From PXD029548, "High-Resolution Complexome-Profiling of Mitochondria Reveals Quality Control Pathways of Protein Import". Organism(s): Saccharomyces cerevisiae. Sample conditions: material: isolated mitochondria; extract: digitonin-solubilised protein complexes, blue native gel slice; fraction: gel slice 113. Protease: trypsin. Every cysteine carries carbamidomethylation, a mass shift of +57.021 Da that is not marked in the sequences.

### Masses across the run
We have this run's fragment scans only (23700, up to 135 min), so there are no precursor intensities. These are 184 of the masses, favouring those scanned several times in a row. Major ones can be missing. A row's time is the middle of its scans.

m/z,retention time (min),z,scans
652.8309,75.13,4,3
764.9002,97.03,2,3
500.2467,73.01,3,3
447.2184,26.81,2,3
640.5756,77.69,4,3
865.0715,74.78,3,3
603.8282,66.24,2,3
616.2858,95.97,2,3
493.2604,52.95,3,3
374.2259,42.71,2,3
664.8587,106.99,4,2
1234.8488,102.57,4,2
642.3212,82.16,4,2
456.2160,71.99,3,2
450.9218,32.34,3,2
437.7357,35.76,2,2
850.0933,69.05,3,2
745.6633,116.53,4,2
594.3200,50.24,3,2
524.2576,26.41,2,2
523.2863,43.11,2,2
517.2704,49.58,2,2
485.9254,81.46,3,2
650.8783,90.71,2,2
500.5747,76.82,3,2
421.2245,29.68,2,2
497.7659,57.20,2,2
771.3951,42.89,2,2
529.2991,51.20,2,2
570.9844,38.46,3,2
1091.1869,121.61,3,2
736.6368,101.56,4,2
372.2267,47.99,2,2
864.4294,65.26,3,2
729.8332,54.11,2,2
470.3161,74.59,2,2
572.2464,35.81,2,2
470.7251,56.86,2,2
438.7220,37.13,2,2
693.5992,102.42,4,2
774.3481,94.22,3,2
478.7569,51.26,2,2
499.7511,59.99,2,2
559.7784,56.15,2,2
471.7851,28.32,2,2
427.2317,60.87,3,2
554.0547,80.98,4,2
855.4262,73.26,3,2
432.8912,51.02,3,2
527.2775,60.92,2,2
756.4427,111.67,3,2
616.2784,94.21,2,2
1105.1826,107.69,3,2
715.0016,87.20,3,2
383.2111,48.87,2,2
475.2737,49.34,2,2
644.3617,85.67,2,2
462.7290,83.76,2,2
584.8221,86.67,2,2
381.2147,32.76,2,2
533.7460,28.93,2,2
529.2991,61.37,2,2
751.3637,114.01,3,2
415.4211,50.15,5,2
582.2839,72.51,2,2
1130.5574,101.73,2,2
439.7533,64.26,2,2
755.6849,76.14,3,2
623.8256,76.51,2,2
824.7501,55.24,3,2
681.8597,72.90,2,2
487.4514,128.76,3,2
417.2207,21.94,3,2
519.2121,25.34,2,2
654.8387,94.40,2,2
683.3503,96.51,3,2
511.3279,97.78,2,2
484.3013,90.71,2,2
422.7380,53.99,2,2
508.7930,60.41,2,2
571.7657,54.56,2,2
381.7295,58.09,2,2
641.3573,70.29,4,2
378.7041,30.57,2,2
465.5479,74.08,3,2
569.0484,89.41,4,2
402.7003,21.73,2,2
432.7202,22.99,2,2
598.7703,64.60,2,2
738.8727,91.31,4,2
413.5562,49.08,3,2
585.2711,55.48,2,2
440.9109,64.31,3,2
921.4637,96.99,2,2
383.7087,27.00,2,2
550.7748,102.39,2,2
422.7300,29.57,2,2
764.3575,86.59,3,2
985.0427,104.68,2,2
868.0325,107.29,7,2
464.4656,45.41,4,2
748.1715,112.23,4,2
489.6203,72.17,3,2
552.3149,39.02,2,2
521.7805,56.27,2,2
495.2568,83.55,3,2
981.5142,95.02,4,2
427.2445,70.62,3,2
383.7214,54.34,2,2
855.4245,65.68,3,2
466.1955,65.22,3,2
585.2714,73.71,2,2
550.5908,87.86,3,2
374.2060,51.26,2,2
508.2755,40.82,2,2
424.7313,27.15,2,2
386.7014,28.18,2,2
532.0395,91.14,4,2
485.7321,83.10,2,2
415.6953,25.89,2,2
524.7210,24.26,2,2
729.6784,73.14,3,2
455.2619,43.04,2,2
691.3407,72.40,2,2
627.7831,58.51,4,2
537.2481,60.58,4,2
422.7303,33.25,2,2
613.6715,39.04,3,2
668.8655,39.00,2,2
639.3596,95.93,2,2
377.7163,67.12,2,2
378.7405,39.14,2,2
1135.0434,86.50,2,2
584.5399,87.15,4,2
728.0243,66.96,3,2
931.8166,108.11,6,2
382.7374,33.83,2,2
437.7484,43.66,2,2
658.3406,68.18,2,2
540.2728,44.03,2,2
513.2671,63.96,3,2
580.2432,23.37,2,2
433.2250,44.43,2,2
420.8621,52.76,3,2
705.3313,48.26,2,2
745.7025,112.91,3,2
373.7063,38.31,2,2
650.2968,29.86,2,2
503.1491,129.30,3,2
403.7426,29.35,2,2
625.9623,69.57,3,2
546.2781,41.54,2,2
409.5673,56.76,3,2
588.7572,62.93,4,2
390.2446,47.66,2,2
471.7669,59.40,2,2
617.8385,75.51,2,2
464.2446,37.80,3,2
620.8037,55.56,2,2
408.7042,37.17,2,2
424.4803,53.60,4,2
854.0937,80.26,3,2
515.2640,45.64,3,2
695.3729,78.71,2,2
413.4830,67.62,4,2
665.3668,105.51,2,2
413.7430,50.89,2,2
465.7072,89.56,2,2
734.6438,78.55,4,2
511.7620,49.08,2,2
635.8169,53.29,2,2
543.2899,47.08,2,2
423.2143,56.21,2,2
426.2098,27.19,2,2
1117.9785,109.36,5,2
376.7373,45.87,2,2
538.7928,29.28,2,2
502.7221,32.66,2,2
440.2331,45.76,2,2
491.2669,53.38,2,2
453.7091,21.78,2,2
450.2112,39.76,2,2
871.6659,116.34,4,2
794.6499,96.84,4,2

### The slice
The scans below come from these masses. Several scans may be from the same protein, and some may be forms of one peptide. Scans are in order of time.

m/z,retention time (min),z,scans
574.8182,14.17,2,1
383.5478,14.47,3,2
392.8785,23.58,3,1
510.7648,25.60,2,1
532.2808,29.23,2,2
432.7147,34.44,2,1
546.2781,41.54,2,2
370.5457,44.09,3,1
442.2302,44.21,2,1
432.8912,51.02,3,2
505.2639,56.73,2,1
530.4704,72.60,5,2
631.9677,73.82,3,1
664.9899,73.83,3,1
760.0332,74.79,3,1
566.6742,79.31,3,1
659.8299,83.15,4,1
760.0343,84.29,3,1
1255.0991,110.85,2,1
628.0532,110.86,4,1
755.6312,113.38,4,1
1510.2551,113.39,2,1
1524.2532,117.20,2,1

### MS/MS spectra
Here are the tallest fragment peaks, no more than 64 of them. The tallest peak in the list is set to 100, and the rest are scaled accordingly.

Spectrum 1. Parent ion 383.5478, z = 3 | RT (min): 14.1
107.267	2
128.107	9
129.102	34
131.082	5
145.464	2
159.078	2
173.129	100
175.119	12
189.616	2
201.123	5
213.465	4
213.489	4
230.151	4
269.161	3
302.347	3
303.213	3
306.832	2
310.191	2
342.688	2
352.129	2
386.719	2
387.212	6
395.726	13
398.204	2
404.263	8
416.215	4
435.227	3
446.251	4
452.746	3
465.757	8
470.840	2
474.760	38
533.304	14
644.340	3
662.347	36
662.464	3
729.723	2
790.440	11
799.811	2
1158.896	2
Proposed sequence: SIGTKEETKR
Probability: 0.99
Alternative assignments: n/a
Source protein: 2-oxoglutarate dehydrogenase, mitochondrial (KGD1, P20967)
Peak identities: 131.082 [internal GT-CO]; 159.078 [internal GT]; 173.129 [a2]; 175.119 [y1]; 201.123 [b2]; 230.151 [a3]; 303.213 [y2]; 386.719 [y6-H2O(2+)]; 387.212 [y6-NH3(2+)]; 395.726 [y6(2+)]; 404.263 [y3]; 416.215 [internal GTKE]; 446.251 [y7(2+)]; 465.757 [y8-H2O(2+)]; 474.760 [y8(2+)]; 533.304 [y4]; 644.340 [y5-H2O]; 662.347 [y5]; 790.440 [y6]

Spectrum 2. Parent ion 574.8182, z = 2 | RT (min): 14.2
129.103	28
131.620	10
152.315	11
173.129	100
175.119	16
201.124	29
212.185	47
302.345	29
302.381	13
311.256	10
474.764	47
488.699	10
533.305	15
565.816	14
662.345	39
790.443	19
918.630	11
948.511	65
Same neutral mass as scan 1, at another charge and at about the same time. Recurring here: scan 1's b2, y1, y4, y5, y6 and y8(2+).
Proposed sequence: SIGTKEETKR
Probability: 0.99
Alternative assignments: n/a
Source protein: 2-oxoglutarate dehydrogenase, mitochondrial (KGD1, P20967)
Peak identities: 173.129 [a2]; 175.119 [y1]; 201.124 [b2]; 474.764 [y8(2+)]; 533.305 [y4]; 565.816 [parent-H2O(2+)]; 662.345 [y5]; 790.443 [y6]; 948.511 [y8]

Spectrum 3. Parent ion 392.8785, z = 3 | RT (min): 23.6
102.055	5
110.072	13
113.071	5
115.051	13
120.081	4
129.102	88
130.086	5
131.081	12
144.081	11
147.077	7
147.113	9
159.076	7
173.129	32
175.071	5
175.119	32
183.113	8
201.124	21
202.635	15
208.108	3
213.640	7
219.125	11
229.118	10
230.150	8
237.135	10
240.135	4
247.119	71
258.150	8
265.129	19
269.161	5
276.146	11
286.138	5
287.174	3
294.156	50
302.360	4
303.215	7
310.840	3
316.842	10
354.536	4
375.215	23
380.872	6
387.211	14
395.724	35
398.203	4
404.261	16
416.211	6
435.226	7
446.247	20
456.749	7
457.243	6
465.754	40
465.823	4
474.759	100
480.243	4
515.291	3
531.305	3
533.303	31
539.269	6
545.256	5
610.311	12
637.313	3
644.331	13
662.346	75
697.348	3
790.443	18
Relative to scan 2, this peptide measures about 27.99 Da heavier. The peaks in common include that scan's y1, y4, y5, y6 and y8(2+). Moved by the same mass: that scan's b2 to 229.118.
Proposed sequence: [+27.9949]-SIGTKEETKR
Probability: 0.65
Alternative assignments: S[+27.9949]IGTKEETKR (prob. 0.25)
Localization is not certain.
Source protein: 2-oxoglutarate dehydrogenase, mitochondrial (KGD1, P20967)
Peak identities (first sequence): 102.055 [imm. E]; 131.081 [internal GT-CO]; 159.076 [internal GT]; 175.119 [y1]; 201.124 [a2]; 202.635 [y3(2+)]; 229.118 [b2]; 230.150 [internal TK]; 258.150 [y4-H2O(2+)]; 269.161 [internal GTK-H2O]; 286.138 [b3]; 287.174 [internal GTK]; 303.215 [y2]; 316.842 [y8(3+)]; 354.536 [y9(3+)]; 387.211 [y6-NH3(2+)]; 395.724 [y6(2+)]; 404.261 [y3]; 416.211 [internal GTKE]; 446.247 [y7(2+)]; 465.754 [y8-H2O(2+)]; 474.759 [y8(2+)]; 515.291 [y4-H2O]; 531.305 [y9(2+)]; 533.303 [y4]; 644.331 [b6]; 662.346 [y5]; 790.443 [y6]

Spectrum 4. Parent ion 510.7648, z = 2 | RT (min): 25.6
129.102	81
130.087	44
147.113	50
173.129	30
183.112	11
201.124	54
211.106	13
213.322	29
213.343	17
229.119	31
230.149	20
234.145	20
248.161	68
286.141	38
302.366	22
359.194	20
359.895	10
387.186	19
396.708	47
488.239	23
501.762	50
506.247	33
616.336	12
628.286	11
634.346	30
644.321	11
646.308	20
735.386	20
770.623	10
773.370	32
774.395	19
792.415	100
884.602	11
Proposed sequence: [+27.9949]-SIGTKEETK
Probability: 0.90
Alternative assignments: n/a
Source protein: 2-oxoglutarate dehydrogenase, mitochondrial (KGD1, P20967)
Peak identities: 129.102 [y1-H2O]; 130.087 [y1-NH3]; 147.113 [y1]; 201.124 [a2]; 211.106 [b2-H2O]; 229.119 [b2]; 230.149 [y2-H2O]; 248.161 [y2]; 286.141 [b3]; 359.194 [y3-H2O]; 387.186 [b4]; 396.708 [y7(2+)]; 488.239 [y4-H2O]; 501.762 [parent-H2O(2+)]; 506.247 [y4]; 616.336 [y5-H2O]; 634.346 [y5]; 644.321 [b6]; 735.386 [y6]; 773.370 [b7]; 774.395 [y7-H2O]; 792.415 [y7]

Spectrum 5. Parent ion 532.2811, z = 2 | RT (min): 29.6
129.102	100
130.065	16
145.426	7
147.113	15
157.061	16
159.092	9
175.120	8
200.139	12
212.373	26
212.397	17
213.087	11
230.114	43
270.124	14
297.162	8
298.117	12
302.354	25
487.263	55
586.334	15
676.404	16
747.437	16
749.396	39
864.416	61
Proposed sequence: AKDYVPSQR
Probability: 0.99
Alternative assignments: n/a
Source protein: 2-oxoglutarate dehydrogenase, mitochondrial (KGD1, P20967)
Peak identities: 175.120 [y1]; 200.139 [b2]; 487.263 [y4]; 586.334 [y5]; 749.396 [y6]; 864.416 [y7]

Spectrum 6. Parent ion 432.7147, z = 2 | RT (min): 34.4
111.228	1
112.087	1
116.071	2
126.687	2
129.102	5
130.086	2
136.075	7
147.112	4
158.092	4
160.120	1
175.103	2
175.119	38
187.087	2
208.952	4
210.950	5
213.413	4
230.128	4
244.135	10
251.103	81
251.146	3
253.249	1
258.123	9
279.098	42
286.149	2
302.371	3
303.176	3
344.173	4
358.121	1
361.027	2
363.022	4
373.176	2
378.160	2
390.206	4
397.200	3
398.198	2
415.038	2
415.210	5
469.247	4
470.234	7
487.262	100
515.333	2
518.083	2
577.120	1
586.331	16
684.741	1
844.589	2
Compared with scan 5, the neutral mass is about 199.13 Da lighter. Recurring here: that scan's y1, y4 and y5.
Proposed sequence: DYVPSQR
Probability: 0.99
Alternative assignments: n/a
Source protein: 2-oxoglutarate dehydrogenase, mitochondrial (KGD1, P20967)
Peak identities: 112.087 [imm. R-NH3]; 136.075 [imm. Y]; 158.092 [y1-NH3]; 175.119 [y1]; 244.135 [y4(2+)]; 251.103 [a2]; 279.098 [b2]; 286.149 [y2-NH3]; 303.176 [y2]; 390.206 [y3]; 469.247 [y4-H2O]; 470.234 [y4-NH3]; 487.262 [y4]; 586.331 [y5]

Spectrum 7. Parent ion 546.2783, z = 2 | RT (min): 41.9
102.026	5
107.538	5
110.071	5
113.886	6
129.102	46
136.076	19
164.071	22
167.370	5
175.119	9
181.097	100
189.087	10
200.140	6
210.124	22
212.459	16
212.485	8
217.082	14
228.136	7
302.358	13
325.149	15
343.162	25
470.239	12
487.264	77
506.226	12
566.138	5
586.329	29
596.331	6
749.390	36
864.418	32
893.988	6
Compared with scan 5, the neutral mass is about 27.99 Da heavier. The peaks in common include scan 5's y1, y4, y5, y6 and y7. Shifted by that mass: scan 5's b2 to 228.136.
Proposed sequence: [+27.9949]-AKDYVPSQR
Probability: 0.90
Alternative assignments: n/a
Source protein: 2-oxoglutarate dehydrogenase, mitochondrial (KGD1, P20967)
Peak identities: 136.076 [imm. Y]; 175.119 [y1]; 200.140 [a2]; 210.124 [b2-H2O]; 228.136 [b2]; 325.149 [b3-H2O]; 343.162 [b3]; 470.239 [y4-NH3]; 487.264 [y4]; 506.226 [b4]; 586.329 [y5]; 749.390 [y6]; 864.418 [y7]

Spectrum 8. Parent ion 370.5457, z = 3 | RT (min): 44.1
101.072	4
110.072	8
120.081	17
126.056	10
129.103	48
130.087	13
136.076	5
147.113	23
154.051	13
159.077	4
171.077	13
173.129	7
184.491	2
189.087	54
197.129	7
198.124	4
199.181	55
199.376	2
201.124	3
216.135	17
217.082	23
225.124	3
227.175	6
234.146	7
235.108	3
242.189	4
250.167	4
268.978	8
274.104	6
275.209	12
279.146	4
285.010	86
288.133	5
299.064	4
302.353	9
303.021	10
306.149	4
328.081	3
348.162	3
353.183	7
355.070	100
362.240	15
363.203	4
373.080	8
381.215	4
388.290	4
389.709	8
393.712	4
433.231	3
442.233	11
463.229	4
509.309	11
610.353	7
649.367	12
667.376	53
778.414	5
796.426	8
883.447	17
Proposed sequence: LISEGTFSKK
Probability: 0.99
Alternative assignments: n/a
Source protein: 2-oxoglutarate dehydrogenase, mitochondrial (KGD1, P20967)
Peak identities: 120.081 [imm. F]; 129.103 [y1-H2O]; 130.087 [y1-NH3]; 147.113 [y1]; 199.181 [a2]; 227.175 [b2]; 274.104 [internal SEG]; 275.209 [y2]; 362.240 [y3]; 363.203 [internal FSK]; 389.709 [y7-H2O(2+)]; 433.231 [y8-H2O(2+)]; 442.233 [y8(2+)]; 509.309 [y4]; 610.353 [y5]; 649.367 [y6-H2O]; 667.376 [y6]; 778.414 [y7-H2O]; 796.426 [y7]; 883.447 [y8]

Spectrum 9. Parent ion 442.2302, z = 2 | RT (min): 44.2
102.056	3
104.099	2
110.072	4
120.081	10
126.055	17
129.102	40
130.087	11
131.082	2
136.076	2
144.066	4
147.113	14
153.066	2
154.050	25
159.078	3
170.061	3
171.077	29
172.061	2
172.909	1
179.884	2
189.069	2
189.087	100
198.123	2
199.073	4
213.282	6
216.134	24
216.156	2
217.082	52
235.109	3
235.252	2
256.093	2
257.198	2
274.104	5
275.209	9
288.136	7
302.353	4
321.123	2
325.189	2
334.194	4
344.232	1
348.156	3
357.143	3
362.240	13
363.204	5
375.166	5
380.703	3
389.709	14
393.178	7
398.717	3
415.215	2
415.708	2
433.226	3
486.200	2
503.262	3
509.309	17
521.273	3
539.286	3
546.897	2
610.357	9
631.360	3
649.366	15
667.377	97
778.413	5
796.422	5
Compared with scan 8, this peptide measures about 226.17 Da lighter. Shared peaks include scan 8's y1, y2, y3, y4, y5, y6 and y7.
Proposed sequence: SEGTFSKK
Probability: 0.99
Alternative assignments: n/a
Source protein: 2-oxoglutarate dehydrogenase, mitochondrial (KGD1, P20967)
Peak identities: 102.056 [imm. E]; 120.081 [imm. F]; 129.102 [y1-H2O]; 130.087 [y1-NH3]; 131.082 [internal GT-CO]; 147.113 [y1]; 159.078 [internal GT]; 189.087 [a2]; 198.123 [internal SK-H2O]; 199.073 [b2-H2O]; 216.134 [internal SK]; 217.082 [b2]; 235.109 [internal FS]; 256.093 [b3-H2O]; 257.198 [y2-H2O]; 274.104 [b3]; 275.209 [y2]; 325.189 [y6-H2O(2+)]; 334.194 [y6(2+)]; 344.232 [y3-H2O]; 357.143 [b4-H2O]; 362.240 [y3]; 363.204 [internal FSK]; 389.709 [y7-H2O(2+)]; 393.178 [internal GTFS]; 398.717 [y7(2+)]; 433.226 [parent-H2O(2+)]; 509.309 [y4]; 610.357 [y5]; 649.366 [y6-H2O]; 667.377 [y6]; 778.413 [y7-H2O]; 796.422 [y7]

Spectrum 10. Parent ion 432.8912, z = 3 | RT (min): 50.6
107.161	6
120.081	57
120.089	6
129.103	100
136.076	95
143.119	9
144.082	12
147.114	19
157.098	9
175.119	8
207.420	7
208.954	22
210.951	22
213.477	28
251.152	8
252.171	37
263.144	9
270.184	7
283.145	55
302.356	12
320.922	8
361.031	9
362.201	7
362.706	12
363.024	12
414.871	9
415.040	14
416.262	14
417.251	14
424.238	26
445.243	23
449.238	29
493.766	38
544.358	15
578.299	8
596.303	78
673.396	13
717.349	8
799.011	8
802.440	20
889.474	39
Proposed sequence: YFPSEEKLQR
Probability: 0.99
Alternative assignments: n/a
Source protein: 2-oxoglutarate dehydrogenase, mitochondrial (KGD1, P20967)
Peak identities: 120.081 [imm. F]; 136.076 [imm. Y]; 175.119 [y1]; 283.145 [a2]; 416.262 [y3]; 445.243 [y7(2+)]; 493.766 [y8(2+)]; 544.358 [y4]; 673.396 [y5]; 802.440 [y6]; 889.474 [y7]

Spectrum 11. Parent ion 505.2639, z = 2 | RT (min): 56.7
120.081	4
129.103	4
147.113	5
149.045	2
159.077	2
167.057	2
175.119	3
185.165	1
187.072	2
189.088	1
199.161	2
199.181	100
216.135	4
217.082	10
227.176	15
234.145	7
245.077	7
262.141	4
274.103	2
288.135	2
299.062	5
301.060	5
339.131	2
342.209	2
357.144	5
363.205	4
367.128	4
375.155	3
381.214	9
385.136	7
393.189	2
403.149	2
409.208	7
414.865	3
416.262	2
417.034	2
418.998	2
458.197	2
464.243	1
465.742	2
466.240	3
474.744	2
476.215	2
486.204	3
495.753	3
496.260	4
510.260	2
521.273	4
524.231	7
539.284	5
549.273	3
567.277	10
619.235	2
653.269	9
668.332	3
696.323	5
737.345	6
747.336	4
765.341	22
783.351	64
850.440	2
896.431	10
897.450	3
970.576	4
Relative to scan 8, the neutral mass is about 100.10 Da lighter. The peaks in common include scan 8's b2 and y1. Moved by the same mass: that scan's y5 to 510.260 (y4 here), y6 to 567.277 (y5 here), y7 to 696.323 (y6 here), y8 to 783.351 (y7 here).
Proposed sequence: LISEGT[+27.9949]FSK
Probability: 0.70
Alternative assignments: LIS[+27.9949]EGTFSK (prob. 0.15); something else (prob. 0.15)
Localization is not certain.
Source protein: 2-oxoglutarate dehydrogenase, mitochondrial (KGD1, P20967)
Peak identities (first sequence): 120.081 [imm. F]; 129.103 [y1-H2O]; 147.113 [y1]; 159.077 [internal EG-CO]; 187.072 [internal EG]; 189.088 [internal SE-CO]; 199.181 [a2]; 216.135 [y2-H2O]; 217.082 [internal SE]; 227.176 [b2]; 234.145 [y2]; 274.103 [internal SEG]; 363.205 [y3-H2O]; 381.214 [y3]; 403.149 [internal SEGT[+27.9949]]; 496.260 [parent-H2O(2+)]; 510.260 [y4]; 549.273 [y5-H2O]; 567.277 [y5]; 696.323 [y6]; 765.341 [y7-H2O]; 783.351 [y7]; 896.431 [y8]

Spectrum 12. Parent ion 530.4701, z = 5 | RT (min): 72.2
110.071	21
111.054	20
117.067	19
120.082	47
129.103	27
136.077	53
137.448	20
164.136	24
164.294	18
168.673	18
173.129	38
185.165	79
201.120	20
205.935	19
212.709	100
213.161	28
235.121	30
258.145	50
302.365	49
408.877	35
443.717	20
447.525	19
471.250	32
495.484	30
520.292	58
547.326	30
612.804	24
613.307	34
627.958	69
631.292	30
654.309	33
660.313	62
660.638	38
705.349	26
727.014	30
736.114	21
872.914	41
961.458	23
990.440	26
Proposed sequence: SGLVLSLPHGYDGQGPEHSSGRLER
Probability: 0.90
Alternative assignments: n/a
Source protein: 2-oxoglutarate dehydrogenase, mitochondrial (KGD1, P20967)
Peak identities: 110.071 [imm. H]; 117.067 [a2]; 136.077 [imm. Y]; 258.145 [b3]; 408.877 [y11(3+)]; 471.250 [y8(2+)]; 612.804 [y11(2+)]; 613.307 [y11(2+)+i]; 627.958 [y17(3+)]; 660.313 [y18(3+)]; 705.349 [y13(2+)]; 727.014 [y20(3+)]; 872.914 [y16(2+)]

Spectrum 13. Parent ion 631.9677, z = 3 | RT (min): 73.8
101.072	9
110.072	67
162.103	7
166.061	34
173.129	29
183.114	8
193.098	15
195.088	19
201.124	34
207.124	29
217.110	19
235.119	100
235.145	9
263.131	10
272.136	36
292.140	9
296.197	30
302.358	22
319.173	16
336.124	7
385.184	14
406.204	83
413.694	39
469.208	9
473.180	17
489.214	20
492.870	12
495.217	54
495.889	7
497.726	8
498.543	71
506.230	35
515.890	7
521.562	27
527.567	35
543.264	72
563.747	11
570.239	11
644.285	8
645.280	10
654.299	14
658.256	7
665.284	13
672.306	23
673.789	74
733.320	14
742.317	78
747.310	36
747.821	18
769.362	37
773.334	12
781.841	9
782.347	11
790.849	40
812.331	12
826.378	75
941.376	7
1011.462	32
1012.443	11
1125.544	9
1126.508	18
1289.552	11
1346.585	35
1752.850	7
Proposed sequence: LSLPHGYDGQGPEHSSGR
Probability: 0.99
Alternative assignments: n/a
Source protein: 2-oxoglutarate dehydrogenase, mitochondrial (KGD1, P20967)
Peak identities: 101.072 [imm. Q]; 110.072 [imm. H]; 173.129 [a2]; 183.114 [b2-H2O]; 195.088 [internal HG]; 201.124 [b2]; 207.124 [internal PH-CO]; 235.119 [internal PH]; 263.131 [y5-H2O(2+)]; 272.136 [y5(2+)]; 292.140 [internal PHG]; 296.197 [b3-H2O]; 319.173 [y3]; 385.184 [y7(2+)]; 406.204 [y4]; 413.694 [y8(2+)]; 469.208 [y9-NH3(2+)]; 473.180 [internal HGYD]; 497.726 [y10-NH3(2+)]; 506.230 [y10(2+)]; 527.567 [y15(3+)]; 543.264 [y5]; 563.747 [y11(2+)]; 645.280 [y12(2+)]; 654.299 [y6-H2O]; 665.284 [y13-NH3(2+)]; 672.306 [y6]; 673.789 [y13(2+)]; 733.320 [y14-H2O(2+)]; 742.317 [y14(2+)]; 769.362 [y7]; 781.841 [y15-H2O(2+)]; 782.347 [y15-H2O(2+)+i]; 790.849 [y15(2+)]; 826.378 [y8]; 1011.462 [y10]; 1125.544 [b11]; 1289.552 [y12]; 1346.585 [y13]

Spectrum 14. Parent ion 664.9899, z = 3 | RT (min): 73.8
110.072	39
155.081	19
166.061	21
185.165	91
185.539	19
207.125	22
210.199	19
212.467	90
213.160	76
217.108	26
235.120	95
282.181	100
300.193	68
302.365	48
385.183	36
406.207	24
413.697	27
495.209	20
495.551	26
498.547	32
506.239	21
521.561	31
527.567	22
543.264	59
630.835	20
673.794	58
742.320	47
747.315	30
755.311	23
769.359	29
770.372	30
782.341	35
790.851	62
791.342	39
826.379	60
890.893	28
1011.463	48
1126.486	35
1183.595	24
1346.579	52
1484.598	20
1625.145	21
Against scan 13, this peptide measures about 99.07 Da heavier. Shared peaks include that scan's y8, y8(2+), y10, y10(2+), y13, y13(2+), y14(2+) and y15(2+). Shifted by that mass: that scan's b2 to 300.193 (b3 here).
Proposed sequence: VLSLPHGYDGQGPEHSSGR
Probability: 0.99
Alternative assignments: n/a
Source protein: 2-oxoglutarate dehydrogenase, mitochondrial (KGD1, P20967)
Peak identities: 110.072 [imm. H]; 155.081 [internal GP]; 185.165 [a2]; 207.125 [internal PH-CO]; 213.160 [b2]; 235.120 [internal PH]; 282.181 [b3-H2O]; 300.193 [b3]; 385.183 [y7(2+)]; 406.207 [y4]; 413.697 [y8(2+)]; 506.239 [y10(2+)]; 543.264 [y5]; 673.794 [y13(2+)]; 742.320 [y14(2+)]; 769.359 [y7]; 782.341 [y15-NH3(2+)]; 790.851 [y15(2+)]; 826.379 [y8]; 890.893 [y17(2+)]; 1011.463 [y10]; 1126.486 [y11]; 1346.579 [y13]

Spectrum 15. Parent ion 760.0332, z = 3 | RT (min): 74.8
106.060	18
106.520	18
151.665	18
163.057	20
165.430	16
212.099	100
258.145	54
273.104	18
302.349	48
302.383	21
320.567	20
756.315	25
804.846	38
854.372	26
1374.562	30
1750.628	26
Proposed sequence: SGLVLSLPHGYDGQGPEHS[+27.9949]SGR
Probability: 0.20
Alternative assignments: SGLVLSLPHGYDGQGPEHSS[+27.9949]GR (prob. 0.20); something else (prob. 0.60)
Localization is not certain.
Source protein: 2-oxoglutarate dehydrogenase, mitochondrial (KGD1, P20967), if the peptide is right
Peak identities (first sequence): 258.145 [b3]; 756.315 [y14(2+)]; 804.846 [y15(2+)]; 854.372 [y8]; 1374.562 [y13]

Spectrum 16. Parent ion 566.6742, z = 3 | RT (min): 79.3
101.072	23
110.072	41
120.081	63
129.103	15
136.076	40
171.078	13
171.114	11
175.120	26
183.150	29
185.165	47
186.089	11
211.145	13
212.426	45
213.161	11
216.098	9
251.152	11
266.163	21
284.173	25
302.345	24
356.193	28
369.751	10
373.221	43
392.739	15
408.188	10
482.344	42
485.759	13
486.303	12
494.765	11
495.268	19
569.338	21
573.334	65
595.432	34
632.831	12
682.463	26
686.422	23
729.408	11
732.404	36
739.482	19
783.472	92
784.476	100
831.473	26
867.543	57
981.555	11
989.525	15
Proposed sequence: RLVLLSGQVYTALHK
Probability: 0.99
Alternative assignments: n/a
Source protein: 2-oxoglutarate dehydrogenase, mitochondrial (KGD1, P20967)
Peak identities: 101.072 [imm. Q]; 110.072 [imm. H]; 129.103 [y1-H2O]; 136.076 [imm. Y]; 266.163 [y2-H2O]; 284.173 [y2]; 482.344 [b4]; 569.338 [y5]; 595.432 [b5]; 682.463 [b6]; 732.404 [y6]; 739.482 [b7]; 831.473 [y7]; 867.543 [b8]

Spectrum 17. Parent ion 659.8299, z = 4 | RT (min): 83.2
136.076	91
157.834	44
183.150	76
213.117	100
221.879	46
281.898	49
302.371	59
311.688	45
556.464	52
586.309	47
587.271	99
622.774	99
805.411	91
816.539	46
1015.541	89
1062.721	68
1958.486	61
Proposed sequence: [+27.9949]-HAVLHDQQSEAIYTPLSTLNNEK
Probability: 0.30
Alternative assignments: something else (prob. 0.70)
Source protein: 2-oxoglutarate dehydrogenase, mitochondrial (KGD1, P20967), if the peptide is right
Peak identities: 136.076 [imm. Y]; 586.309 [b5]; 587.271 [b10(2+)]; 622.774 [b11(2+)]; 805.411 [y7]; 1015.541 [y9]

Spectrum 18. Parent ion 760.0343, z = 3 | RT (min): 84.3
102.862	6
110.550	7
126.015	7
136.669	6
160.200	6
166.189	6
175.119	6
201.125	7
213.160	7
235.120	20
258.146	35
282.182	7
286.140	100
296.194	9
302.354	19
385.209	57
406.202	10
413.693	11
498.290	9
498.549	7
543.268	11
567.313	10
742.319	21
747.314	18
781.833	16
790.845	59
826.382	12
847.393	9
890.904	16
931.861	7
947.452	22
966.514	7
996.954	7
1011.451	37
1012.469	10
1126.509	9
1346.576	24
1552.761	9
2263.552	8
Compared with scan 14, this peptide measures about 285.13 Da heavier. Recurring here: scan 14's y5, y8, y8(2+), y10, y13, y14(2+), y15(2+) and y17(2+). Shifted by that mass: scan 14's b2 to 498.290 (b5 here).
Proposed sequence: [+27.9949]-SGLVLSLPHGYDGQGPEHSSGR
Probability: 0.80
Alternative assignments: S[+27.9949]GLVLSLPHGYDGQGPEHSSGR (prob. 0.05); something else (prob. 0.15)
Localization is not certain.
Source protein: 2-oxoglutarate dehydrogenase, mitochondrial (KGD1, P20967)
Peak identities (first sequence): 175.119 [y1]; 201.125 [internal LS]; 213.160 [internal LV]; 235.120 [internal PH]; 258.146 [a3]; 286.140 [b3]; 385.209 [b4]; 406.202 [y4]; 413.693 [y8(2+)]; 498.290 [b5]; 543.268 [y5]; 567.313 [b6-H2O]; 742.319 [y14(2+)]; 781.833 [y15-H2O(2+)]; 790.845 [y15(2+)]; 826.382 [y8]; 847.393 [y16(2+)]; 890.904 [y17(2+)]; 947.452 [y18(2+)]; 1011.451 [y10]; 1346.576 [y13]

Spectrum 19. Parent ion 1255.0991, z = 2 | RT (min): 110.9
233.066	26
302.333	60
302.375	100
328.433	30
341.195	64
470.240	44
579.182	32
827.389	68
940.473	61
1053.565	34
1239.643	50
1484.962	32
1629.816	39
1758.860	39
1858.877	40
Proposed sequence: SSLSEFTEGGFQWIIEDIEHGK
Probability: 0.90
Alternative assignments: n/a
Source protein: 2-oxoglutarate dehydrogenase, mitochondrial (KGD1, P20967)
Peak identities: 341.195 [y3]; 470.240 [y4]; 827.389 [y7]; 940.473 [y8]; 1053.565 [y9]; 1239.643 [y10]; 1858.877 [y16]

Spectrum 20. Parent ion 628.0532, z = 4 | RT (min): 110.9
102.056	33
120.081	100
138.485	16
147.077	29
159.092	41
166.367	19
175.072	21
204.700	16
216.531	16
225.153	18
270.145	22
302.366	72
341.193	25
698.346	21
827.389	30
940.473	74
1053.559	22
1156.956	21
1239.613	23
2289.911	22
Same neutral mass as scan 19, at another charge and at about the same time. The peaks in common include that scan's y3, y7, y8 and y9.
Proposed sequence: SSLSEFTEGGFQWIIEDIEHGK
Probability: 0.90
Alternative assignments: n/a
Source protein: 2-oxoglutarate dehydrogenase, mitochondrial (KGD1, P20967)
Peak identities: 102.056 [imm. E]; 120.081 [imm. F]; 147.077 [a2]; 159.092 [imm. W]; 175.072 [b2]; 270.145 [b3-H2O]; 341.193 [y3]; 698.346 [y6]; 827.389 [y7]; 940.473 [y8]; 1053.559 [y9]

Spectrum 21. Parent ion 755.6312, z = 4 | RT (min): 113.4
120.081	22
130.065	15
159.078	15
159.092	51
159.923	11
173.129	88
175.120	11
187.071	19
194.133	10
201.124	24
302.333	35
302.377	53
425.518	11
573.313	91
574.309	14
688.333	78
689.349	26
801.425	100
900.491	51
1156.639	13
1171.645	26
Proposed sequence: SIETGEGIDWATGEALAFGTLVLDGQNVR
Probability: 0.90
Alternative assignments: n/a
Source protein: 2-oxoglutarate dehydrogenase, mitochondrial (KGD1, P20967)
Peak identities: 120.081 [imm. F]; 159.078 [internal TG]; 159.092 [imm. W]; 173.129 [a2]; 175.120 [y1]; 187.071 [internal GE]; 201.124 [b2]; 573.313 [y5]; 688.333 [y6]; 801.425 [y7]; 900.491 [y8]; 1171.645 [y11]

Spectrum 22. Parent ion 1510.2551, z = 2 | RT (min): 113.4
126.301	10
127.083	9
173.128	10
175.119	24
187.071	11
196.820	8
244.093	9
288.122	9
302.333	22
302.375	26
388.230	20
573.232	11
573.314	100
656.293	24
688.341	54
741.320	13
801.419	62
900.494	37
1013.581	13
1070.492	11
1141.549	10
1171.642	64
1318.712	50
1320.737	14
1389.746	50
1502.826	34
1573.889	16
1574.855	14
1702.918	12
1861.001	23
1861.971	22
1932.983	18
The same neutral mass as scan 21, at another charge and at about the same time. The peaks in common include scan 21's y1, y5, y6, y7, y8 and y11.
Proposed sequence: SIETGEGIDWATGEALAFGTLVLDGQNVR
Probability: 0.99
Alternative assignments: n/a
Source protein: 2-oxoglutarate dehydrogenase, mitochondrial (KGD1, P20967)
Peak identities: 173.128 [a2]; 175.119 [y1]; 187.071 [internal GE]; 244.093 [internal GEG]; 288.122 [internal ETG]; 388.230 [y3]; 573.314 [y5]; 656.293 [b7-H2O]; 688.341 [y6]; 801.419 [y7]; 900.494 [y8]; 1013.581 [y9]; 1070.492 [b10-H2O]; 1171.642 [y11]; 1318.712 [y12]; 1389.746 [y13]; 1502.826 [y14]; 1573.889 [y15]; 1702.918 [y16]; 1861.001 [y18]

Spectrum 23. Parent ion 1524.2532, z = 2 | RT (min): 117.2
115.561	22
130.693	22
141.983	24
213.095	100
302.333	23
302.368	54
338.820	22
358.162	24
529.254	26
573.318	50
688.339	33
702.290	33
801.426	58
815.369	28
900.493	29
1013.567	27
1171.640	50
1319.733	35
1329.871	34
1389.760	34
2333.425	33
Proposed sequence: [+27.9949]-SIETGEGIDWATGEALAFGTLVLDGQNVR
Probability: 0.35
Alternative assignments: something else (prob. 0.65)
Source protein: 2-oxoglutarate dehydrogenase, mitochondrial (KGD1, P20967), if the peptide is right
Peak identities: 358.162 [b3]; 573.318 [y5]; 688.339 [y6]; 702.290 [b7]; 801.426 [y7]; 815.369 [b8]; 900.493 [y8]; 1013.567 [y9]; 1171.640 [y11]; 1389.760 [y13]

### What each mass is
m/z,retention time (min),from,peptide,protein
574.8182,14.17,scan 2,SIGTKEETKR,KGD1
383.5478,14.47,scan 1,SIGTKEETKR,KGD1
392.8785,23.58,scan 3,[+27.9949]-SIGTKEETKR (site uncertain),KGD1
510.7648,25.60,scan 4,[+27.9949]-SIGTKEETK,KGD1
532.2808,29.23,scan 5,AKDYVPSQR,KGD1
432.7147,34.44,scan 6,DYVPSQR,KGD1
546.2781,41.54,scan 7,[+27.9949]-AKDYVPSQR,KGD1
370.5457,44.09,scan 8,LISEGTFSKK,KGD1
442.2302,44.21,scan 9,SEGTFSKK,KGD1
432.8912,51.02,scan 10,YFPSEEKLQR,KGD1
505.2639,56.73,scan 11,LISEGT[+27.9949]FSK (site uncertain),KGD1
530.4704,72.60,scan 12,SGLVLSLPHGYDGQGPEHSSGRLER,KGD1
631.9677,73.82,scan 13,LSLPHGYDGQGPEHSSGR,KGD1
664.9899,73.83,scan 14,VLSLPHGYDGQGPEHSSGR,KGD1
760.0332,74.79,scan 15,SGLVLSLPHGYDGQGPEHS[+27.9949]SGR (only a guess),"KGD1, if the peptide is right"
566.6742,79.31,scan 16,RLVLLSGQVYTALHK,KGD1
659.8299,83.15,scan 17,[+27.9949]-HAVLHDQQSEAIYTPLSTLNNEK (only a guess),"KGD1, if the peptide is right"
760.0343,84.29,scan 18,[+27.9949]-SGLVLSLPHGYDGQGPEHSSGR (site uncertain),KGD1
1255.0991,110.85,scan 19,SSLSEFTEGGFQWIIEDIEHGK,KGD1
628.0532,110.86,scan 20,SSLSEFTEGGFQWIIEDIEHGK,KGD1
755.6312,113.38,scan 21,SIETGEGIDWATGEALAFGTLVLDGQNVR,KGD1
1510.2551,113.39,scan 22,SIETGEGIDWATGEALAFGTLVLDGQNVR,KGD1
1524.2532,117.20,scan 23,[+27.9949]-SIETGEGIDWATGEALAFGTLVLDGQNVR (only a guess),"KGD1, if the peptide is right"

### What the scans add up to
- Scans 1, 2, 3, 4, 5, 6, 7, 8, 9, 10, 11, 12, 13, 14, 16, 18, 19, 20, 21 and 22: 15 peptides of 2-oxoglutarate dehydrogenase, mitochondrial (KGD1, P20967). These scans cover residues 539-548, 568-576, 639-667, 767-791, 802-811 and 861-906 of its 1014 residues. Scans 15, 17 and 23 may belong here too.